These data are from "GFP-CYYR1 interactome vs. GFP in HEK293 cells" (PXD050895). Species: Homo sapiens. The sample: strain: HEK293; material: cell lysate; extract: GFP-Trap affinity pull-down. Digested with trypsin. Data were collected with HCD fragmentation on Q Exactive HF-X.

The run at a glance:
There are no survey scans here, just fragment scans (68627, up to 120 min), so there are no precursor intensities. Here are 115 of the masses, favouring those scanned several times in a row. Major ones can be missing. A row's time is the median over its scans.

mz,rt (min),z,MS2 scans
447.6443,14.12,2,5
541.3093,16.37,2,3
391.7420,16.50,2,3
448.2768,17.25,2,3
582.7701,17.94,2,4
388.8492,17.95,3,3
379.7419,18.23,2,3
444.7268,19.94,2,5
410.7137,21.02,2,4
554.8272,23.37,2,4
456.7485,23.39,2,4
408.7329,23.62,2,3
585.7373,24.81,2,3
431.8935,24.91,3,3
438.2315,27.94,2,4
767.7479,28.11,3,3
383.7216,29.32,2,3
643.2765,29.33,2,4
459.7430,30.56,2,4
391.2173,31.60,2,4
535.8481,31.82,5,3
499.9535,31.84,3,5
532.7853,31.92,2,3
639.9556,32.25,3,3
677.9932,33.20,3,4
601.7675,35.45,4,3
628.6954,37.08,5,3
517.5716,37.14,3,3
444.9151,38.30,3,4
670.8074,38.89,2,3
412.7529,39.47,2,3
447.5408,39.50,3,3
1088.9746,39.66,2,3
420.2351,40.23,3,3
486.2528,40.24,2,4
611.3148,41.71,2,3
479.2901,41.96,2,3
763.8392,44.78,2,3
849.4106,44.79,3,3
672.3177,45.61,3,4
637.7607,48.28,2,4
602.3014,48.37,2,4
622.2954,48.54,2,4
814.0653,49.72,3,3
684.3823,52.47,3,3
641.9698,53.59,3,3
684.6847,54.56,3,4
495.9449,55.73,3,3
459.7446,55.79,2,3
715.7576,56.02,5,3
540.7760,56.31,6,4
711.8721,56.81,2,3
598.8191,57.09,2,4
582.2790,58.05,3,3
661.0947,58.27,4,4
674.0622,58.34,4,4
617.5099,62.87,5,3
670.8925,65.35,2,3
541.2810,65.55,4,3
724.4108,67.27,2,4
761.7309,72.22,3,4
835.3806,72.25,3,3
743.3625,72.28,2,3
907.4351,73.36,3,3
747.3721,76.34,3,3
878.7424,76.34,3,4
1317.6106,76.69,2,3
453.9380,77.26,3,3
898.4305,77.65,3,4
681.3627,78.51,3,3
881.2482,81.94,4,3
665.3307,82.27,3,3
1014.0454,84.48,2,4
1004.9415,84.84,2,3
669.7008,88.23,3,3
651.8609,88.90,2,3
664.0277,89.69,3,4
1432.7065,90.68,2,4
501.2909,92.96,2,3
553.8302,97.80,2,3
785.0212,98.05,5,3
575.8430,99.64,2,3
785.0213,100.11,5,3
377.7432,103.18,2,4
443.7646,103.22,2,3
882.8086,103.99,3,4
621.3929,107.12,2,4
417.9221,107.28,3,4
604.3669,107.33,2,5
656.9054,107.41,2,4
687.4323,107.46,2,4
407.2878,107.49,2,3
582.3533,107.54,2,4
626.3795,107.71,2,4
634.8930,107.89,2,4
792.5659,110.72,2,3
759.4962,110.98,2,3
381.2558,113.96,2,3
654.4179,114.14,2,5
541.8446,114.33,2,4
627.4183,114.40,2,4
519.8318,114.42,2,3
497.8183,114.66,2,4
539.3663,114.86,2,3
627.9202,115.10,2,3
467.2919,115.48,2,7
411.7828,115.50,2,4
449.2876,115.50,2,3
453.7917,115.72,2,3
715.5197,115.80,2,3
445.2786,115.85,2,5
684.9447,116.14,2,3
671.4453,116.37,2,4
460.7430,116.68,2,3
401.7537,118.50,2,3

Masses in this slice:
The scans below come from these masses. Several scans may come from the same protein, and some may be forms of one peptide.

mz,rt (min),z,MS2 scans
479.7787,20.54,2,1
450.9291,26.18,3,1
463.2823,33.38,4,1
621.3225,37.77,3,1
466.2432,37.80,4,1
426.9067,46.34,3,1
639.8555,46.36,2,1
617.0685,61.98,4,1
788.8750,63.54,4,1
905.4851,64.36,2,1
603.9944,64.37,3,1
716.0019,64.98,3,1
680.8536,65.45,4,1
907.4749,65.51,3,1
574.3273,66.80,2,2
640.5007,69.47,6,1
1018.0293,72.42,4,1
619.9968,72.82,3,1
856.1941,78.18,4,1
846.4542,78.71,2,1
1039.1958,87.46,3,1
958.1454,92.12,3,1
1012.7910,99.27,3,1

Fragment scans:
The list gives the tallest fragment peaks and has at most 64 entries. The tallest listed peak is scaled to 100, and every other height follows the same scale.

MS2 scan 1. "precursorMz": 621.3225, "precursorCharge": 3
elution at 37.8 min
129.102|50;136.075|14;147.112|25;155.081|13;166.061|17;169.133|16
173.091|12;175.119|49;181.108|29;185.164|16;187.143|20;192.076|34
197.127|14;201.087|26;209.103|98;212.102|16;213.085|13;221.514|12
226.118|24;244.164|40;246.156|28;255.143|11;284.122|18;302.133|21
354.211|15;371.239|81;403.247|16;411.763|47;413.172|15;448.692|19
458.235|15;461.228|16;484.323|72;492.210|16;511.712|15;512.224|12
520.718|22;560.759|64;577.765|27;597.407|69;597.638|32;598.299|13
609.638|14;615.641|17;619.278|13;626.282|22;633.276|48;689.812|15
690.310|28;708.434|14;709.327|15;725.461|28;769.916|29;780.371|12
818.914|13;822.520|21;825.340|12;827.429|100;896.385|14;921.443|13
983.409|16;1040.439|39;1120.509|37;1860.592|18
Best candidate: AHDERSEASGPQLLPVR
Estimated probability: 99%
From: NAD kinase 2, mitochondrial (NADK2, Q4G0N4)
Peak identities: 175.119 -> y1 | 371.239 -> y3 | 484.323 -> y4 | 597.407 -> y5 | 725.461 -> y6 | 822.520 -> y7 | 411.763 -> y7^2 | 769.916 -> y14^2 | 827.429 -> y15^2 | 597.638 -> y16^3 | 209.103 -> b2 | 825.340 -> b7 | 413.172 -> b7^2 | 896.385 -> b8 | 448.692 -> b8^2 | 983.409 -> b9 | 492.210 -> b9^2 | 1040.439 -> b10 | 520.718 -> b10^2 | 633.276 -> b12^2 | 689.812 -> b13^2 | 354.211 -> y3-NH3 | 708.434 -> y6-NH3 | 403.247 -> y7-NH3^2 | 818.914 -> y15-NH3^2 | 511.712 -> b10-H2O^2 | 181.108 -> a2 | 615.641 -> precursor-NH3^3 | 155.081 -> internal GP | 169.133 -> internal PV-CO | 173.091 -> internal EA-CO | 197.127 -> internal PV | 201.087 -> internal EA | 226.118 -> internal PQ

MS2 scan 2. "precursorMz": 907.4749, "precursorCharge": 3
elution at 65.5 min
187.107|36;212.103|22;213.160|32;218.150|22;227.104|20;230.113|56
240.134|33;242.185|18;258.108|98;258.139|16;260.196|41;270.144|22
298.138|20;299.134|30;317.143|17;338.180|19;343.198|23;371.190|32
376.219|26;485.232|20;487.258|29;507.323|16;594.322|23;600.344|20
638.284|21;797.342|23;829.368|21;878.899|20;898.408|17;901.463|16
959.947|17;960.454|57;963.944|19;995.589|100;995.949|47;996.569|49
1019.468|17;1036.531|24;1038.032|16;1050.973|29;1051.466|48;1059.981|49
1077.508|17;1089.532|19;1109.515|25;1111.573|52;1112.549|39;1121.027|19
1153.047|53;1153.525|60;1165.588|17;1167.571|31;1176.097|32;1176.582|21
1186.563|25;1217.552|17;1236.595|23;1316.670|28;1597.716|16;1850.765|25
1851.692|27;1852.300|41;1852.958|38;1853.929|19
Best candidate: AGEIKGFTGIDSEYEKPEAPELVLK
Estimated probability: 90%
From: Bifunctional 3'-phosphoadenosine 5'-phosphosulfate synthase 1 (PAPSS1, O43252)
Peak identities: 260.196 -> y2 | 995.589 -> y9 | 1111.573 -> y20^2 | 258.108 -> b3 | 371.190 -> b4 | 1176.582 -> b12 | 1597.716 -> b15 | 242.185 -> y2-H2O | 1316.670 -> y24-NH3^2 | 270.144 -> b6-NH3^2 | 230.113 -> a3 | 343.198 -> a4 | 901.463 -> precursor-H2O^3 | 298.138 -> internal PEA

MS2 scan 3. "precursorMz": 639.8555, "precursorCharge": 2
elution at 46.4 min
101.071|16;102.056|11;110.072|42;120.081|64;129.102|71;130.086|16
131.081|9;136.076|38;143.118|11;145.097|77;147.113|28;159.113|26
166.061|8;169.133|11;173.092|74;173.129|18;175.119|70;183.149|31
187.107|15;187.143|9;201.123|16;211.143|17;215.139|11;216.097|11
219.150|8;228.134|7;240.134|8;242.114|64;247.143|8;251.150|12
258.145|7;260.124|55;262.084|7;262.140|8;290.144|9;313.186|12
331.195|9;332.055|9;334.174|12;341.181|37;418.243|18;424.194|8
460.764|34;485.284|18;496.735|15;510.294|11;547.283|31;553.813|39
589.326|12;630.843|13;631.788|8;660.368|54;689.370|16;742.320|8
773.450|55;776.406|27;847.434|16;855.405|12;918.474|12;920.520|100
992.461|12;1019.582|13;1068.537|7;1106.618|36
Best candidate: TASVFLLEKDR
Estimated probability: 99%
From: THO complex subunit 3 (THOC3, Q96J01)
Peak identities: 175.119 -> y1 | 290.144 -> y2 | 418.243 -> y3 | 547.283 -> y4 | 660.368 -> y5 | 773.450 -> y6 | 920.520 -> y7 | 460.764 -> y7^2 | 1019.582 -> y8 | 510.294 -> y8^2 | 1106.618 -> y9 | 553.813 -> y9^2 | 589.326 -> y10^2 | 173.092 -> b2 | 260.124 -> b3 | 242.114 -> b3-H2O | 341.181 -> b4-H2O | 145.097 -> a2 | 159.113 -> internal SV-CO | 187.107 -> internal SV | 219.150 -> internal VF-CO | 240.134 -> internal EK-H2O | 247.143 -> internal VF | 258.145 -> internal EK | 334.174 -> internal SVF | 102.056 -> Imm-E | 120.081 -> Imm-F

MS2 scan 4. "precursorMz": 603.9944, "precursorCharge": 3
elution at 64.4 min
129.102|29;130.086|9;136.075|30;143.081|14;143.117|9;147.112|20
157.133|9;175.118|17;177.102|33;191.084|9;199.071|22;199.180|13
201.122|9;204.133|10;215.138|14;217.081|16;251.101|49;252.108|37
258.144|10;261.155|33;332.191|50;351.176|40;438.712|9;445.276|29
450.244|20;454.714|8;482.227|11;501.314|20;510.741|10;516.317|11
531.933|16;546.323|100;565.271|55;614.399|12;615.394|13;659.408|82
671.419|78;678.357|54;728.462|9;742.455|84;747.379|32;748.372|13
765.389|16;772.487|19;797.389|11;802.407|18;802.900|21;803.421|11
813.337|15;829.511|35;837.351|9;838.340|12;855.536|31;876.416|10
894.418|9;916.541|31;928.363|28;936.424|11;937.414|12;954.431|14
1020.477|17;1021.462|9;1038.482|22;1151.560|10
Best candidate: NHVVDISESGLITIAGGK
Estimated probability: 99%
From: Glycerol-3-phosphate dehydrogenase, mitochondrial (GPD2, P43304)
Peak identities: 147.112 -> y1 | 204.133 -> y2 | 261.155 -> y3 | 332.191 -> y4 | 445.276 -> y5 | 546.323 -> y6 | 659.408 -> y7 | 772.487 -> y8 | 829.511 -> y9 | 916.541 -> y10 | 252.108 -> b2 | 351.176 -> b3 | 450.244 -> b4 | 565.271 -> b5 | 678.357 -> b6 | 765.389 -> b7 | 1038.482 -> b10 | 1151.560 -> b11 | 129.102 -> y1-H2O | 130.086 -> y1-NH3 | 747.379 -> b7-H2O | 876.416 -> b8-H2O | 438.712 -> b8-H2O^2 | 482.227 -> b9-H2O^2 | 1020.477 -> b10-H2O | 1021.462 -> b10-NH3 | 510.741 -> b10-H2O^2 | 199.071 -> internal SE-H2O | 201.122 -> internal IS | 215.138 -> internal IT | 217.081 -> internal SE | 258.144 -> internal SGL

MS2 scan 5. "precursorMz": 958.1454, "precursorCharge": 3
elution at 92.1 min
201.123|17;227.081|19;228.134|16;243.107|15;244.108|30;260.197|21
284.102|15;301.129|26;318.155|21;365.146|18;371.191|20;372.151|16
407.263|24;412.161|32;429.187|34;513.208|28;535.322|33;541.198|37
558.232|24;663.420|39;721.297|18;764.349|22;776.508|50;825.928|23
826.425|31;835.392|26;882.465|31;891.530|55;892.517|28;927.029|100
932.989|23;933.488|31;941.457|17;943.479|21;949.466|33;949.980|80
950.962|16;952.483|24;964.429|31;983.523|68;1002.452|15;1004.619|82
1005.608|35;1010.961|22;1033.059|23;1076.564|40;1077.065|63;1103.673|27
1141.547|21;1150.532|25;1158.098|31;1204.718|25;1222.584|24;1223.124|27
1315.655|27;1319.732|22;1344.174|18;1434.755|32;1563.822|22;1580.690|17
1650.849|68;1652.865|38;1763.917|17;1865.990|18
Best candidate: WGGQEYSVTTLSEDDTVLDLKQFLK
Estimated probability: 99%
From: Ubiquitin-like domain-containing CTD phosphatase 1 (UBLCP1, Q8WVY7)
Peak identities: 260.197 -> y2 | 407.263 -> y3 | 535.322 -> y4 | 663.420 -> y5 | 776.508 -> y6 | 891.530 -> y7 | 1004.619 -> y8 | 1103.673 -> y9 | 1204.718 -> y10 | 1319.732 -> y11 | 1434.755 -> y12 | 1563.822 -> y13 | 1650.849 -> y14 | 825.928 -> y14^2 | 1763.917 -> y15 | 882.465 -> y15^2 | 932.989 -> y16^2 | 983.523 -> y17^2 | 1033.059 -> y18^2 | 1076.564 -> y19^2 | 1158.098 -> y20^2 | 244.108 -> b2 | 301.129 -> b3 | 429.187 -> b4 | 558.232 -> b5 | 721.297 -> b6 | 1222.584 -> b11 | 412.161 -> b4-NH3 | 541.198 -> b5-NH3 | 952.483 -> precursor-NH3^3 | 201.123 -> internal VT | 243.107 -> internal GGQ | 372.151 -> internal GGQE | 826.425 -> y14^2+i | 933.488 -> y16^2+i | 1077.065 -> y19^2+i

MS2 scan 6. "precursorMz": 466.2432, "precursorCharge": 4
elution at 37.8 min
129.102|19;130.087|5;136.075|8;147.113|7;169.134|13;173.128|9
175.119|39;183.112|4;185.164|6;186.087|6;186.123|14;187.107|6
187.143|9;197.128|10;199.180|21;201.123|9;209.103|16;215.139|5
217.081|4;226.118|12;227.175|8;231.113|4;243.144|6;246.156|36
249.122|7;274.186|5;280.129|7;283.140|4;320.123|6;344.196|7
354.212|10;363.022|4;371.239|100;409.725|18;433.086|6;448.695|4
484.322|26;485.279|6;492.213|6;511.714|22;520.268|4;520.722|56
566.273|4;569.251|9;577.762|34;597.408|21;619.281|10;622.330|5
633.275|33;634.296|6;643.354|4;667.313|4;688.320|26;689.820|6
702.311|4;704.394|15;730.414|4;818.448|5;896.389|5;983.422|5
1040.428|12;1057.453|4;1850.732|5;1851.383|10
Same neutral mass as scan 1, at another charge and at about the same time. Recurring here: that scan's b10, b10^2, b12^2, b13^2, y1, y3, y4 and y5.
Best candidate: AHDERSEASGPQLLPVR
Estimated probability: 99%
From: NAD kinase 2, mitochondrial (NADK2, Q4G0N4)
Peak identities: 175.119 -> y1 | 274.186 -> y2 | 371.239 -> y3 | 186.123 -> y3^2 | 484.322 -> y4 | 597.408 -> y5 | 209.103 -> b2 | 896.389 -> b8 | 448.695 -> b8^2 | 983.422 -> b9 | 492.213 -> b9^2 | 1040.428 -> b10 | 520.722 -> b10^2 | 569.251 -> b11^2 | 633.275 -> b12^2 | 689.820 -> b13^2 | 354.212 -> y3-NH3 | 511.714 -> b10-H2O^2 | 169.134 -> internal PV-CO | 197.128 -> internal PV | 199.180 -> internal LL-CO | 217.081 -> internal SE | 226.118 -> internal PQ | 227.175 -> internal LL | 283.140 -> internal GPQ

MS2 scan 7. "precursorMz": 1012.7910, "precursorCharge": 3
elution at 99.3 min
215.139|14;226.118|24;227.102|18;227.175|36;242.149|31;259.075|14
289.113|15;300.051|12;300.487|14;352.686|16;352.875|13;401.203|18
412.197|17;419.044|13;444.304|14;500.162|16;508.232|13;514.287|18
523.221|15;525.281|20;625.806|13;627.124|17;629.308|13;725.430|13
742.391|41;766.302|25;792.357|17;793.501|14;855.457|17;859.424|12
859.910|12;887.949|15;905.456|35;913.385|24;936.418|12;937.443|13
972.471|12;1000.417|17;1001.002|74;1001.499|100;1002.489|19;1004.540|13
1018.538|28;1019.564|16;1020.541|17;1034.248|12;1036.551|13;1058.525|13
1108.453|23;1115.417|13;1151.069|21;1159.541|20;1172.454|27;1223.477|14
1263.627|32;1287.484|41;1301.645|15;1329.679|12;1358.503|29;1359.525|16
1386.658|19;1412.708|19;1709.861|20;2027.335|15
Best candidate: LLASEIYDILQSSNMADGDSFNEM(+15.99)NSR
Estimated probability: 90%
From: Armadillo repeat-containing protein 1 (ARMC1, Q9NVT9)
Peak identities: 523.221 -> y4 | 766.302 -> y6 | 913.385 -> y7 | 1000.417 -> y8 | 1115.417 -> y9 | 1172.454 -> y10 | 1287.484 -> y11 | 1358.503 -> y12 | 227.175 -> b2 | 514.287 -> b5 | 905.456 -> b8 | 1018.538 -> b9 | 936.418 -> y8-CH4SO | 1108.453 -> y10-CH4SO | 1223.477 -> y11-CH4SO | 1329.679 -> b12-NH3 | 289.113 -> internal SSN | 401.203 -> internal LASE

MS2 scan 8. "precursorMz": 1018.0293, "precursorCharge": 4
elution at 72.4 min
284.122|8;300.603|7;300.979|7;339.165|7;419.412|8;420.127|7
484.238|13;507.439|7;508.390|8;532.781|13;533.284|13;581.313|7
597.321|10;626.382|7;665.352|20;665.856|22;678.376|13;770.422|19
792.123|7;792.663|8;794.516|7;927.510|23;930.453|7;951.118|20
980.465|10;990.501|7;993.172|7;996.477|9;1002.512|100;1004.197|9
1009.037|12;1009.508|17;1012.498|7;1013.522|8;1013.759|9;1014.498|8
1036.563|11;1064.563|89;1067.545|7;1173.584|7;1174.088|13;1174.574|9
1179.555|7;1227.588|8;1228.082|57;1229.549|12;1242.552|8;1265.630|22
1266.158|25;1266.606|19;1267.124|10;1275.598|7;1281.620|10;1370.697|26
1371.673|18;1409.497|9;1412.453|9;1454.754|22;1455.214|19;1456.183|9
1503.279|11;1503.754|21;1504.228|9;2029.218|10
Best candidate: ARDIITAWHPPAPLPSPGTTAPRPSSIPAPAEAEAWSPR
Estimated probability: 60%
Next best: something unlisted, 40%
From: Interleukin-1 receptor-associated kinase 1 (IRAK1, P51617), if the peptide is right
Peak identities: 1281.620 -> y12 | 1173.584 -> y23^2 | 1265.630 -> y25^2 | 1370.697 -> y27^2 | 1454.754 -> y29^2 | 1503.279 -> y30^2 | 1002.512 -> y30^3 | 927.510 -> b8 | 1064.563 -> b9 | 532.781 -> b9^2 | 581.313 -> b10^2 | 665.352 -> b12^2 | 770.422 -> b14^2 | 1067.545 -> b21-NH3^2 | 1036.563 -> a9 | 1013.522 -> precursor-H2O^4 | 1013.759 -> precursor-NH3^4 | 339.165 -> internal PSPG | 533.284 -> b9^2+i | 665.856 -> b12^2+i | 1174.088 -> y23^2+i

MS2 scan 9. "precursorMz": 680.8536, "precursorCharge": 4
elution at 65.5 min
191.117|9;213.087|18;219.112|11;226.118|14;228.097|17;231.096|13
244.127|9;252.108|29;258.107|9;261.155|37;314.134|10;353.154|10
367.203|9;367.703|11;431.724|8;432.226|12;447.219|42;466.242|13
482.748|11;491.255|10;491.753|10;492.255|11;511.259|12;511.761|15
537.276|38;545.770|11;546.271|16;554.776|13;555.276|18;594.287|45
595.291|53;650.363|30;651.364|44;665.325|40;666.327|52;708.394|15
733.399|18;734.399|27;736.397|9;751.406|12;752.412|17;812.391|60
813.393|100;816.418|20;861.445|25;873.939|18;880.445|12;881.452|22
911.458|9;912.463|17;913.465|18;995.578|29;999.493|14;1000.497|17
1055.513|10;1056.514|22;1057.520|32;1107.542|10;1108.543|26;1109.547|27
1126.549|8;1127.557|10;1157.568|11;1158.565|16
Best candidate: AGEIKGFTGIDSEYEKPEAPELVLK
Estimated probability: 90%
From: Bifunctional 3'-phosphoadenosine 5'-phosphosulfate synthase 1 (PAPSS1, O43252)
Peak identities: 995.578 -> y9 | 708.394 -> y12^2 | 816.418 -> y14^2 | 873.939 -> y15^2 | 258.107 -> b3 | 861.445 -> b9 | 1000.497 -> y18-H2O^2 | 1158.565 -> b12-H2O
Probable second peptide in the scan: NHTLALTETGSVFAFGENK, 3+, precursor 679.34. Ions: 252.108 -> b2 | 261.155 -> y2 | 353.154 -> b3 | 447.219 -> y4 | 466.242 -> b4 | 537.276 -> b5 | 594.287 -> y5 | 650.363 -> b6 | 665.325 -> y6 | 751.406 -> b7 | 812.391 -> y7 | 880.445 -> b8 | 911.458 -> y8 | 1055.513 -> y10

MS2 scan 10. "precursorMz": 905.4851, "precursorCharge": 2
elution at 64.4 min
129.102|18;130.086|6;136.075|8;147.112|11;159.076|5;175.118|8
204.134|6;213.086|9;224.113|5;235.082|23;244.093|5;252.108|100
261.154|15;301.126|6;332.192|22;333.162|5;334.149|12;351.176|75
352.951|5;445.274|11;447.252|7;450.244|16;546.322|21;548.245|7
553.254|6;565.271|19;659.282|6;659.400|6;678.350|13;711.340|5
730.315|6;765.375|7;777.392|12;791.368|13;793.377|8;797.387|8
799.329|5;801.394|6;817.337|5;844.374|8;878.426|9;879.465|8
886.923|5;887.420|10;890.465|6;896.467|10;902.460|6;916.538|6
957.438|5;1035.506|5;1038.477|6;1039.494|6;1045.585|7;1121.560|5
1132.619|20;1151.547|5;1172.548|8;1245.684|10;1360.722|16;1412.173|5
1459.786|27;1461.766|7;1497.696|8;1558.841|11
The same neutral mass as scan 4, at another charge and at about the same time. Shared peaks include that scan's y1, y2, y3, y4, y5, y6, y7 and y10.
Best candidate: NHVVDISESGLITIAGGK
Estimated probability: 99%
From: Glycerol-3-phosphate dehydrogenase, mitochondrial (GPD2, P43304)
Peak identities: 147.112 -> y1 | 204.134 -> y2 | 261.154 -> y3 | 332.192 -> y4 | 445.274 -> y5 | 546.322 -> y6 | 659.400 -> y7 | 916.538 -> y10 | 1045.585 -> y11 | 1132.619 -> y12 | 1245.684 -> y13 | 1360.722 -> y14 | 1459.786 -> y15 | 1558.841 -> y16 | 252.108 -> b2 | 351.176 -> b3 | 450.244 -> b4 | 565.271 -> b5 | 678.350 -> b6 | 765.375 -> b7 | 1038.477 -> b10 | 1151.547 -> b11 | 129.102 -> y1-H2O | 130.086 -> y1-NH3 | 235.082 -> b2-NH3 | 333.162 -> b3-H2O | 334.149 -> b3-NH3 | 548.245 -> b5-NH3 | 1461.766 -> b14-NH3 | 224.113 -> a2 | 896.467 -> precursor-H2O^2

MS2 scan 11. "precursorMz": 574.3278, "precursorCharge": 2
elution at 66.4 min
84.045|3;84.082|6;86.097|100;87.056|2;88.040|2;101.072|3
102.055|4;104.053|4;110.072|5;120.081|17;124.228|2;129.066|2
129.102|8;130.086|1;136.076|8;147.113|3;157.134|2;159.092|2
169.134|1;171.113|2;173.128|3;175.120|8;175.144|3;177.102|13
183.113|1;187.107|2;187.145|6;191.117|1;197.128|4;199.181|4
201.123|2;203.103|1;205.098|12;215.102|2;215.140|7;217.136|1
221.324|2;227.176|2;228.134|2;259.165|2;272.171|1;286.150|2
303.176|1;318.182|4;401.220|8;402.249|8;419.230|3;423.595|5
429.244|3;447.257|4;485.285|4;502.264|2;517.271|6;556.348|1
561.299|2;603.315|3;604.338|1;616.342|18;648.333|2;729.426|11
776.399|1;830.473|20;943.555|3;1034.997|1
Best candidate: GFITIVDVQR
Estimated probability: 99%
From: Glycerol-3-phosphate dehydrogenase, mitochondrial (GPD2, P43304)
Peak identities: 175.120 -> y1 | 303.176 -> y2 | 402.249 -> y3 | 517.271 -> y4 | 616.342 -> y5 | 729.426 -> y6 | 830.473 -> y7 | 943.555 -> y8 | 205.098 -> b2 | 318.182 -> b3 | 419.230 -> b4 | 286.150 -> y2-NH3 | 401.220 -> b4-H2O | 177.102 -> a2 | 187.107 -> internal VD-CO | 187.145 -> internal IT-CO | 197.128 -> internal IT-H2O | 215.102 -> internal VD | 215.140 -> internal IT | 228.134 -> internal VQ | 84.045 -> Imm-Q-NH3 | 86.097 -> Imm-L/I | 88.040 -> Imm-D | 101.072 -> Imm-Q | 120.081 -> Imm-F

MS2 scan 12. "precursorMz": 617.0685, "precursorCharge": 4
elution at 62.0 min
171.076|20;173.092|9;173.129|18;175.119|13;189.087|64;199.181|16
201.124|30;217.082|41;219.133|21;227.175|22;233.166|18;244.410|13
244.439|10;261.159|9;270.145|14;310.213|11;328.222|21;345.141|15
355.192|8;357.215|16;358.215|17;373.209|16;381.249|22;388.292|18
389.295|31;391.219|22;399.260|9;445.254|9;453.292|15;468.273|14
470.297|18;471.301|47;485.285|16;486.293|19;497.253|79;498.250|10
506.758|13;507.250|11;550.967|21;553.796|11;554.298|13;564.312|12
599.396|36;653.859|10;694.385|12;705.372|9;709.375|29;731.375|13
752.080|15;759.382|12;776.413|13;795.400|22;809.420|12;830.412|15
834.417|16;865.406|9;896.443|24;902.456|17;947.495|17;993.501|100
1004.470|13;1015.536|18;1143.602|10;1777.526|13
Best candidate: SEQLTDRSEISLLPSDIDRYK
Estimated probability: 90%
From: Glycerol-3-phosphate dehydrogenase, mitochondrial (GPD2, P43304)
Peak identities: 694.385 -> y5 | 809.420 -> y6 | 896.443 -> y7 | 993.501 -> y8 | 497.253 -> y8^2 | 553.796 -> y9^2 | 653.859 -> y11^2 | 217.082 -> b2 | 345.141 -> b3 | 830.412 -> b7 | 776.413 -> b14-H2O^2 | 189.087 -> a2 | 554.298 -> y9^2+i

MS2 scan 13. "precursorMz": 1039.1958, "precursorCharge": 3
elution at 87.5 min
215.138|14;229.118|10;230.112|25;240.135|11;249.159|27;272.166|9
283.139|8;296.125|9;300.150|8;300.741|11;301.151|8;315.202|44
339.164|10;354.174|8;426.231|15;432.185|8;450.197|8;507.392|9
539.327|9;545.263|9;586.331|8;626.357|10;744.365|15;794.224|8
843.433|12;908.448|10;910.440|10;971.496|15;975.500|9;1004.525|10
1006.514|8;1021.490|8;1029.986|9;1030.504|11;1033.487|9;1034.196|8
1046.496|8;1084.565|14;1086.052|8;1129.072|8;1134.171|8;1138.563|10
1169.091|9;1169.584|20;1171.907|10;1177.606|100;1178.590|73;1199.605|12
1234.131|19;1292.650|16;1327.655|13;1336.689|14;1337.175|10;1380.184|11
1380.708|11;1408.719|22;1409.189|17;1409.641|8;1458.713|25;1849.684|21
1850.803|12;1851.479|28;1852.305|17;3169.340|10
Best candidate: AQTGSGFLPSQLLDQNMKDLQASLQEPAK
Estimated probability: 90%
From: Islet cell autoantigen 1 (ICA1, Q05084)
Peak identities: 315.202 -> y3 | 971.496 -> y9 | 1199.605 -> y11 | 908.448 -> y16^2 | 1129.072 -> y20^2 | 1177.606 -> y21^2 | 1234.131 -> y22^2 | 1458.713 -> y27^2 | 301.151 -> b3 | 1336.689 -> b25^2 | 426.231 -> y4-H2O | 1169.091 -> y21-NH3^2 | 283.139 -> b3-H2O | 744.365 -> b8-H2O | 1169.584 -> b12-H2O | 1327.655 -> b25-H2O^2

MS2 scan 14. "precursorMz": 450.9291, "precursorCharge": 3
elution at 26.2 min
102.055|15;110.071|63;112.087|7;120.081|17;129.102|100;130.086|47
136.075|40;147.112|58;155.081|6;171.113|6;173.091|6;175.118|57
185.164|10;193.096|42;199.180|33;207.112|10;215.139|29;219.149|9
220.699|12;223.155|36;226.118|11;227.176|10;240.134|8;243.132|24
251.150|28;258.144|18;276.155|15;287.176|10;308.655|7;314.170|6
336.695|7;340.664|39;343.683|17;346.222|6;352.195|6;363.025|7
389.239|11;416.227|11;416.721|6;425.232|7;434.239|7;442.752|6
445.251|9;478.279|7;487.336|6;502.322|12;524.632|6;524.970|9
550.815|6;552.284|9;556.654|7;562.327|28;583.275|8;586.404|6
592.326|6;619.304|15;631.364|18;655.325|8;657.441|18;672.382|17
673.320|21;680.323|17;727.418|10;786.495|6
Best candidate: NTGQVVHLLLEK
Estimated probability: 70%
Next best: something unlisted, 30%
From: Tyrosine-protein phosphatase non-receptor type 13 (PTPN13, Q12923), if the peptide is right
Peak identities: 147.112 -> y1 | 276.155 -> y2 | 389.239 -> y3 | 502.322 -> y4 | 425.232 -> b8^2 | 129.102 -> y1-H2O | 130.086 -> y1-NH3 | 258.144 -> y2-H2O | 416.227 -> b8-H2O^2 | 416.721 -> b8-NH3^2 | 445.251 -> precursor-NH3^3 | 102.055 -> Imm-E | 110.071 -> Imm-H

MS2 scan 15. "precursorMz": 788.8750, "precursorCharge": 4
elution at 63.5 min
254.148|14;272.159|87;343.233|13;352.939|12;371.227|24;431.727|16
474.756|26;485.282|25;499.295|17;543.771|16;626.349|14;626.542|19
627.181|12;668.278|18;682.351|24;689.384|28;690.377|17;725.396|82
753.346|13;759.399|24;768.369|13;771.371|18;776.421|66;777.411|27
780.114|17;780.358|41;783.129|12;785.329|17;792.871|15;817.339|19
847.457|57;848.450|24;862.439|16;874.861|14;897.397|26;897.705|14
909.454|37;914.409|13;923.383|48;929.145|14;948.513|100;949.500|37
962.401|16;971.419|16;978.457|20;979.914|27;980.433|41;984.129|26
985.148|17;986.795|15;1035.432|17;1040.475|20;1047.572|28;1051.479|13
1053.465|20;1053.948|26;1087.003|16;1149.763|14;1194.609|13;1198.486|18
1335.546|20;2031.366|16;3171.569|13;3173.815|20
Best candidate: GHGDSVDQLCWHPSNPDLFVTASGDKTIR
Estimated probability: 90%
From: THO complex subunit 3 (THOC3, Q96J01)
Peak identities: 689.384 -> y6 | 776.421 -> y7 | 847.457 -> y8 | 948.513 -> y9 | 474.756 -> y9^2 | 1047.572 -> y10 | 986.795 -> y27^3 | 1198.486 -> b11 | 1335.546 -> b12 | 668.278 -> b12^2 | 817.339 -> b15^2 | 923.383 -> b17^2 | 979.914 -> b18^2 | 1053.465 -> b19^2 | 759.399 -> y7-NH3 | 971.419 -> b18-NH3^2 | 254.148 -> internal VTA-H2O | 272.159 -> internal VTA | 343.233 -> internal KTI

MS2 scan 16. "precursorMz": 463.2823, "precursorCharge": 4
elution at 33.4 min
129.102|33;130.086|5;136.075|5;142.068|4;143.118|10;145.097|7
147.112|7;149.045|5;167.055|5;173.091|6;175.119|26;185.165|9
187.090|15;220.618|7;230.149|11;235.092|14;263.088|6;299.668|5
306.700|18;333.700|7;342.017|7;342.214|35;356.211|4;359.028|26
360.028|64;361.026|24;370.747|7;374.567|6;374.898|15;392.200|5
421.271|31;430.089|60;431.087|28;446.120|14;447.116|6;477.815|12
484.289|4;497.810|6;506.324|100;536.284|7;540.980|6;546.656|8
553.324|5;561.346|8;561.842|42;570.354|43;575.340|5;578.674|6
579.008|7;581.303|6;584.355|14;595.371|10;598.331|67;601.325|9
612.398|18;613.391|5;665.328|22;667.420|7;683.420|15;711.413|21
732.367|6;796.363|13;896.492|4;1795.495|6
Best candidate: VLRDNIQGITKPAIRR
Estimated probability: 99%
From: Histone H4 (H4C1, P62805)
Peak identities: 175.119 -> y1 | 612.398 -> y5 | 306.700 -> y5^2 | 370.747 -> y6^2 | 421.271 -> y7^2 | 477.815 -> y8^2 | 506.324 -> y9^2 | 570.354 -> y10^2 | 546.656 -> y14^3 | 584.355 -> y15^3 | 484.289 -> b4 | 598.331 -> b5 | 299.668 -> b5^2 | 711.413 -> b6 | 356.211 -> b6^2 | 896.492 -> b8 | 595.371 -> y5-NH3 | 497.810 -> y9-NH3^2 | 561.346 -> y10-H2O^2 | 561.842 -> y10-NH3^2 | 581.303 -> b5-NH3 | 185.165 -> a2 | 683.420 -> a6 | 230.149 -> internal TK

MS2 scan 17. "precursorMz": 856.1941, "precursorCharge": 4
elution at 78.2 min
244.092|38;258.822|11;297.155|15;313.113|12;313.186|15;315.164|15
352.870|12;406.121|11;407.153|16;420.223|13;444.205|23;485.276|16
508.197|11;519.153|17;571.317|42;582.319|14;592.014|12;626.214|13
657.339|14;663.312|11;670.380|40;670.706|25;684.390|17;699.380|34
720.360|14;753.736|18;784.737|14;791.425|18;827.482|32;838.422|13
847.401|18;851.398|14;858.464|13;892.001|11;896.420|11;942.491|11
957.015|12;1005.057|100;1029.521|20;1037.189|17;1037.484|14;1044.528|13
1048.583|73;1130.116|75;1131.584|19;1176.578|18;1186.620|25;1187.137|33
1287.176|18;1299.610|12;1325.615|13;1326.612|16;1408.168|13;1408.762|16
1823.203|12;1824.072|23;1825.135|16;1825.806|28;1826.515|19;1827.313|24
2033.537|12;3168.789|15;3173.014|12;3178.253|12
Best candidate: VTNEYNESLLYSPEEPKILFSIREPIANR
Estimated probability: 90%
From: NAD kinase 2, mitochondrial (NADK2, Q4G0N4)
Peak identities: 699.380 -> y6 | 827.482 -> y14^2 | 892.001 -> y15^2 | 1005.057 -> y17^2 | 670.380 -> y17^3 | 1048.583 -> y18^2 | 1130.116 -> y19^2 | 753.736 -> y19^3 | 791.425 -> y20^3 | 315.164 -> b3 | 444.205 -> b4 | 1326.612 -> b11 | 297.155 -> b3-H2O | 407.153 -> internal NEY | 508.197 -> internal TNEY

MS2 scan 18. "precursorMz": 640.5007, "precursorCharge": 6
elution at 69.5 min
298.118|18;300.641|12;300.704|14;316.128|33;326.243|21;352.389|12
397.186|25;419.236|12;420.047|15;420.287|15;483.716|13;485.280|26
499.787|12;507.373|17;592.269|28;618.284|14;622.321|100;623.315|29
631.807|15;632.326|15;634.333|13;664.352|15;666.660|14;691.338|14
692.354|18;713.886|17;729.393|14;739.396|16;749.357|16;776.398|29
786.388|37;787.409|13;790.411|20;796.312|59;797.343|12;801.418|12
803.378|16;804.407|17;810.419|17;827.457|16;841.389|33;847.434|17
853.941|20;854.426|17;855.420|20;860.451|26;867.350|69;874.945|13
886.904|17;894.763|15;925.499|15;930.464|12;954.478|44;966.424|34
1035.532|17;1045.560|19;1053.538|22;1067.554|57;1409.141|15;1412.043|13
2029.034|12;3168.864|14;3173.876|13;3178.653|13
Best candidate: no reliable match

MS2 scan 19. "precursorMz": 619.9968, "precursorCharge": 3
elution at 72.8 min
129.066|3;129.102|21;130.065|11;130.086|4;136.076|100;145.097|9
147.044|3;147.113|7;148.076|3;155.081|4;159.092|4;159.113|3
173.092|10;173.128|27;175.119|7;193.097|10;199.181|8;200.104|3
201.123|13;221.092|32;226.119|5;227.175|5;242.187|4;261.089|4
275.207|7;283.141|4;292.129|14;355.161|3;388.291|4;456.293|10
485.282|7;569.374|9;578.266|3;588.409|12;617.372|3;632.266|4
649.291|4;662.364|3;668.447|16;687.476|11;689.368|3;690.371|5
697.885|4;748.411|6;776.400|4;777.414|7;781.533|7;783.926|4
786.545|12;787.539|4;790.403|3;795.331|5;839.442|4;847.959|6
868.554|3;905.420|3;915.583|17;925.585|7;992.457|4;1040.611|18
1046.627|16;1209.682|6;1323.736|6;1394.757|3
Best candidate: YGAATANYMEVVSLLKK
Estimated probability: 99%
From: Glycerol-3-phosphate dehydrogenase, mitochondrial (GPD2, P43304)
Peak identities: 147.113 -> y1 | 275.207 -> y2 | 388.291 -> y3 | 588.409 -> y5 | 687.476 -> y6 | 786.545 -> y7 | 915.583 -> y8 | 1046.627 -> y9 | 1209.682 -> y10 | 1323.736 -> y11 | 662.364 -> y11^2 | 1394.757 -> y12 | 697.885 -> y12^2 | 748.411 -> y13^2 | 783.926 -> y14^2 | 847.959 -> y16^2 | 221.092 -> b2 | 292.129 -> b3 | 649.291 -> b7 | 129.102 -> y1-H2O | 130.086 -> y1-NH3 | 689.368 -> y12-NH3^2 | 839.442 -> y16-NH3^2 | 632.266 -> b7-NH3 | 795.331 -> b8-NH3 | 193.097 -> a2 | 129.066 -> internal GA | 145.097 -> internal AT-CO | 155.081 -> internal AT-H2O | 173.092 -> internal AT | 199.181 -> internal LL-CO | 200.104 -> internal GAA | 227.175 -> internal LL | 242.187 -> internal LK | 261.089 -> internal ME | 136.076 -> Imm-Y
Probable second peptide in the scan: SIDGSIVLPLAR, 2+, precursor 620.87. Ions: 175.119 -> y1 | 201.123 -> b2 | 456.293 -> y4 | 569.374 -> y5 | 668.447 -> y6 | 781.533 -> y7 | 868.554 -> y8 | 925.585 -> y9 | 1040.611 -> y10

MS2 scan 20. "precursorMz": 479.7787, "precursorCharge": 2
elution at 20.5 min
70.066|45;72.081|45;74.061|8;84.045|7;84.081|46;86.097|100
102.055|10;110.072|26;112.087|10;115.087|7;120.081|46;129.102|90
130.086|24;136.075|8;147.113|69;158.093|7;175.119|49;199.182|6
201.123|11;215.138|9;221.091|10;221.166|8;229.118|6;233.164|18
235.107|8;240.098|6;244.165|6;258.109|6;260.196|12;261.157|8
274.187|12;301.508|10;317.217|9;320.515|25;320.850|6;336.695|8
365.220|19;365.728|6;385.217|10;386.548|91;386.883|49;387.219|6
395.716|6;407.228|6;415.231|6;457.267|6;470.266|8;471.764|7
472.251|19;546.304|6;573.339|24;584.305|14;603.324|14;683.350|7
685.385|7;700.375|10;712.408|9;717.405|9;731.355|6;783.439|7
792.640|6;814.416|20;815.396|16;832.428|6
Best candidate: not identified
Part of the spectrum fits: FLREGPNK, 2+, precursor 480.77. Ions: 147.113 -> y1 | 261.157 -> b2 | 415.231 -> y4 | 546.304 -> b4 | 603.324 -> b5 | 700.375 -> b6 | 814.416 -> b7

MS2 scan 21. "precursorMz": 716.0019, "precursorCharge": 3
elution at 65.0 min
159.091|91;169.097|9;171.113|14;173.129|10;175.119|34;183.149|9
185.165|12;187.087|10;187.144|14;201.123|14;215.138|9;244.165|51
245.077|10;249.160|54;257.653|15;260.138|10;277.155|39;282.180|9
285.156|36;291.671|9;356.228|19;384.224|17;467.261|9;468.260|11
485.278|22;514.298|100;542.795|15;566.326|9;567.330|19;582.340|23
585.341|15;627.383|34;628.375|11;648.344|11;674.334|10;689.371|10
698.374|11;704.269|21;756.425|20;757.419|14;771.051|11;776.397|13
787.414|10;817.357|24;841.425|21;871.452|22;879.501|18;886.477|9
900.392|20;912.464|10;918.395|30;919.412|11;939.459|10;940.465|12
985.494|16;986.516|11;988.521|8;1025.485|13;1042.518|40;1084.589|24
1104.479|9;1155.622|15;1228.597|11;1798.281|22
Best candidate: KTDDDEITWGNDELPIER
Estimated probability: 99%
From: Tyrosine-protein phosphatase non-receptor type 13 (PTPN13, Q12923)
Peak identities: 175.119 -> y1 | 514.298 -> y4 | 257.653 -> y4^2 | 627.383 -> y5 | 756.425 -> y6 | 871.452 -> y7 | 985.494 -> y8 | 1042.518 -> y9 | 1228.597 -> y10 | 704.269 -> b6 | 817.357 -> b7 | 1104.479 -> b9 | 1025.485 -> y9-NH3 | 900.392 -> b8-H2O | 159.091 -> Imm-W

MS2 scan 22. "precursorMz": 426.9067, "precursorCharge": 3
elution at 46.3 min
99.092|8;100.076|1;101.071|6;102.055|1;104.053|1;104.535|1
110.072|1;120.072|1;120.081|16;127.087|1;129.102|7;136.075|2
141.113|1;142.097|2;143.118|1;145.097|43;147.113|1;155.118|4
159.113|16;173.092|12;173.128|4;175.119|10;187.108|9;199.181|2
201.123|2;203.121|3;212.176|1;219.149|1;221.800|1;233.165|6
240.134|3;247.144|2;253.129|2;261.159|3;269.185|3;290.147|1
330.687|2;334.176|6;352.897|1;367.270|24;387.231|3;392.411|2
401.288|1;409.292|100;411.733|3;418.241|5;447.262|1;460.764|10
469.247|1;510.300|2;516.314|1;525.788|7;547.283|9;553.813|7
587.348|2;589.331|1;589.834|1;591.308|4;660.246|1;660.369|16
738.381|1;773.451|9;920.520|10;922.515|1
Same neutral mass as scan 3, at another charge and at about the same time. Shared peaks include scan 3's y4, y5, y6, y7, y7^2, y8^2, y9^2 and y10^2.
Best candidate: TASVFLLEKDR
Estimated probability: 99%
From: THO complex subunit 3 (THOC3, Q96J01)
Peak identities: 175.119 -> y1 | 290.147 -> y2 | 418.241 -> y3 | 547.283 -> y4 | 660.369 -> y5 | 330.687 -> y5^2 | 773.451 -> y6 | 387.231 -> y6^2 | 920.520 -> y7 | 460.764 -> y7^2 | 510.300 -> y8^2 | 553.813 -> y9^2 | 589.331 -> y10^2 | 173.092 -> b2 | 145.097 -> a2 | 334.176 -> internal SVF | 447.262 -> internal SVFL | 102.055 -> Imm-E | 120.081 -> Imm-F | 589.834 -> y10^2+i

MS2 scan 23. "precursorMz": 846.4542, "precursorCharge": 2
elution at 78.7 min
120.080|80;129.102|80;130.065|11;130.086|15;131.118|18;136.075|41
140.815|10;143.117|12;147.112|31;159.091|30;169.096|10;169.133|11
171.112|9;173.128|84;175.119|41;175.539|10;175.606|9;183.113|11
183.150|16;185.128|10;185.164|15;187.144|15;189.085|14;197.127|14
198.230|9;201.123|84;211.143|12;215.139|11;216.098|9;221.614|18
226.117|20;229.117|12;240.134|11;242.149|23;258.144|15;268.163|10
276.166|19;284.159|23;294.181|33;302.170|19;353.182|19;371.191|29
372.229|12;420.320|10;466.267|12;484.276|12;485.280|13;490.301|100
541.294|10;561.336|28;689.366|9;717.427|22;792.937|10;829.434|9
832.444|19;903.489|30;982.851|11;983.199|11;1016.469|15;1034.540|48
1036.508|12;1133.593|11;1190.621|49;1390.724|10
Best candidate: TVTSLGVMADGVAPVFK
Estimated probability: 99%
From: WW domain-binding protein 4 (WBP4, O75554)
Peak identities: 147.112 -> y1 | 294.181 -> y2 | 490.301 -> y4 | 561.336 -> y5 | 717.427 -> y7 | 903.489 -> y9 | 1034.540 -> y10 | 1133.593 -> y11 | 1190.621 -> y12 | 1390.724 -> y14 | 201.123 -> b2 | 302.170 -> b3 | 129.102 -> y1-H2O | 130.086 -> y1-NH3 | 183.113 -> b2-H2O | 284.159 -> b3-H2O | 371.191 -> b4-H2O | 484.276 -> b5-H2O | 541.294 -> b6-H2O | 173.128 -> a2 | 143.117 -> internal LG-CO | 169.096 -> internal AP | 169.133 -> internal PV-CO | 171.112 -> internal LG | 189.085 -> internal TS | 197.127 -> internal PV | 240.134 -> internal SLG-H2O | 258.144 -> internal SLG | 268.163 -> internal VAP | 120.080 -> Imm-F

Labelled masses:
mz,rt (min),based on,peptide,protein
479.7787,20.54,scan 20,no label,-
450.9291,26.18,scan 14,NTGQVVHLLLEK (uncertain),"PTPN13, if the peptide is right"
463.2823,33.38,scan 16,VLRDNIQGITKPAIRR,H4C1
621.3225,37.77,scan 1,AHDERSEASGPQLLPVR,NADK2
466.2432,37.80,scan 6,AHDERSEASGPQLLPVR,NADK2
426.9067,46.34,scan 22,TASVFLLEKDR,THOC3
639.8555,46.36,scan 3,TASVFLLEKDR,THOC3
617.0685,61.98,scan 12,SEQLTDRSEISLLPSDIDRYK,GPD2
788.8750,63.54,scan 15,GHGDSVDQLCWHPSNPDLFVTASGDKTIR,THOC3
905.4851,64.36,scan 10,NHVVDISESGLITIAGGK,GPD2
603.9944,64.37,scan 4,NHVVDISESGLITIAGGK,GPD2
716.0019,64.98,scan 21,KTDDDEITWGNDELPIER,PTPN13
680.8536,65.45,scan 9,AGEIKGFTGIDSEYEKPEAPELVLK,PAPSS1
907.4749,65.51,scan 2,AGEIKGFTGIDSEYEKPEAPELVLK,PAPSS1
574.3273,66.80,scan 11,GFITIVDVQR,GPD2
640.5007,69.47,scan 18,no label,-
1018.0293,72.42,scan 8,ARDIITAWHPPAPLPSPGTTAPRPSSIPAPAEAEAWSPR (uncertain),"IRAK1, if the peptide is right"
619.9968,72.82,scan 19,YGAATANYMEVVSLLKK,GPD2
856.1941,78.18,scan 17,VTNEYNESLLYSPEEPKILFSIREPIANR,NADK2
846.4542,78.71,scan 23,TVTSLGVMADGVAPVFK,WBP4
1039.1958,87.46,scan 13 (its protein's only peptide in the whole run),AQTGSGFLPSQLLDQNMKDLQASLQEPAK,ICA1 (rests on one peptide)
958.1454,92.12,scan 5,WGGQEYSVTTLSEDDTVLDLKQFLK,UBLCP1
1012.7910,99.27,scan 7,LLASEIYDILQSSNMADGDSFNEM(+15.99)NSR,ARMC1

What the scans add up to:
- Scans 1, 6 and 17: 2 peptides of NAD kinase 2, mitochondrial (NADK2, Q4G0N4). These scans cover residues 257-273 and 356-384 of its 442 residues.
- Scans 3, 15 and 22: 2 peptides of THO complex subunit 3 (THOC3, Q96J01). These scans cover residues 78-88 and 97-125 of its 351 residues.
- Scans 4, 10, 11, 12 and 19: 4 peptides of Glycerol-3-phosphate dehydrogenase, mitochondrial (GPD2, P43304). These scans cover residues 239-255, 419-436, 609-629 and 641-650 of its 727 residues.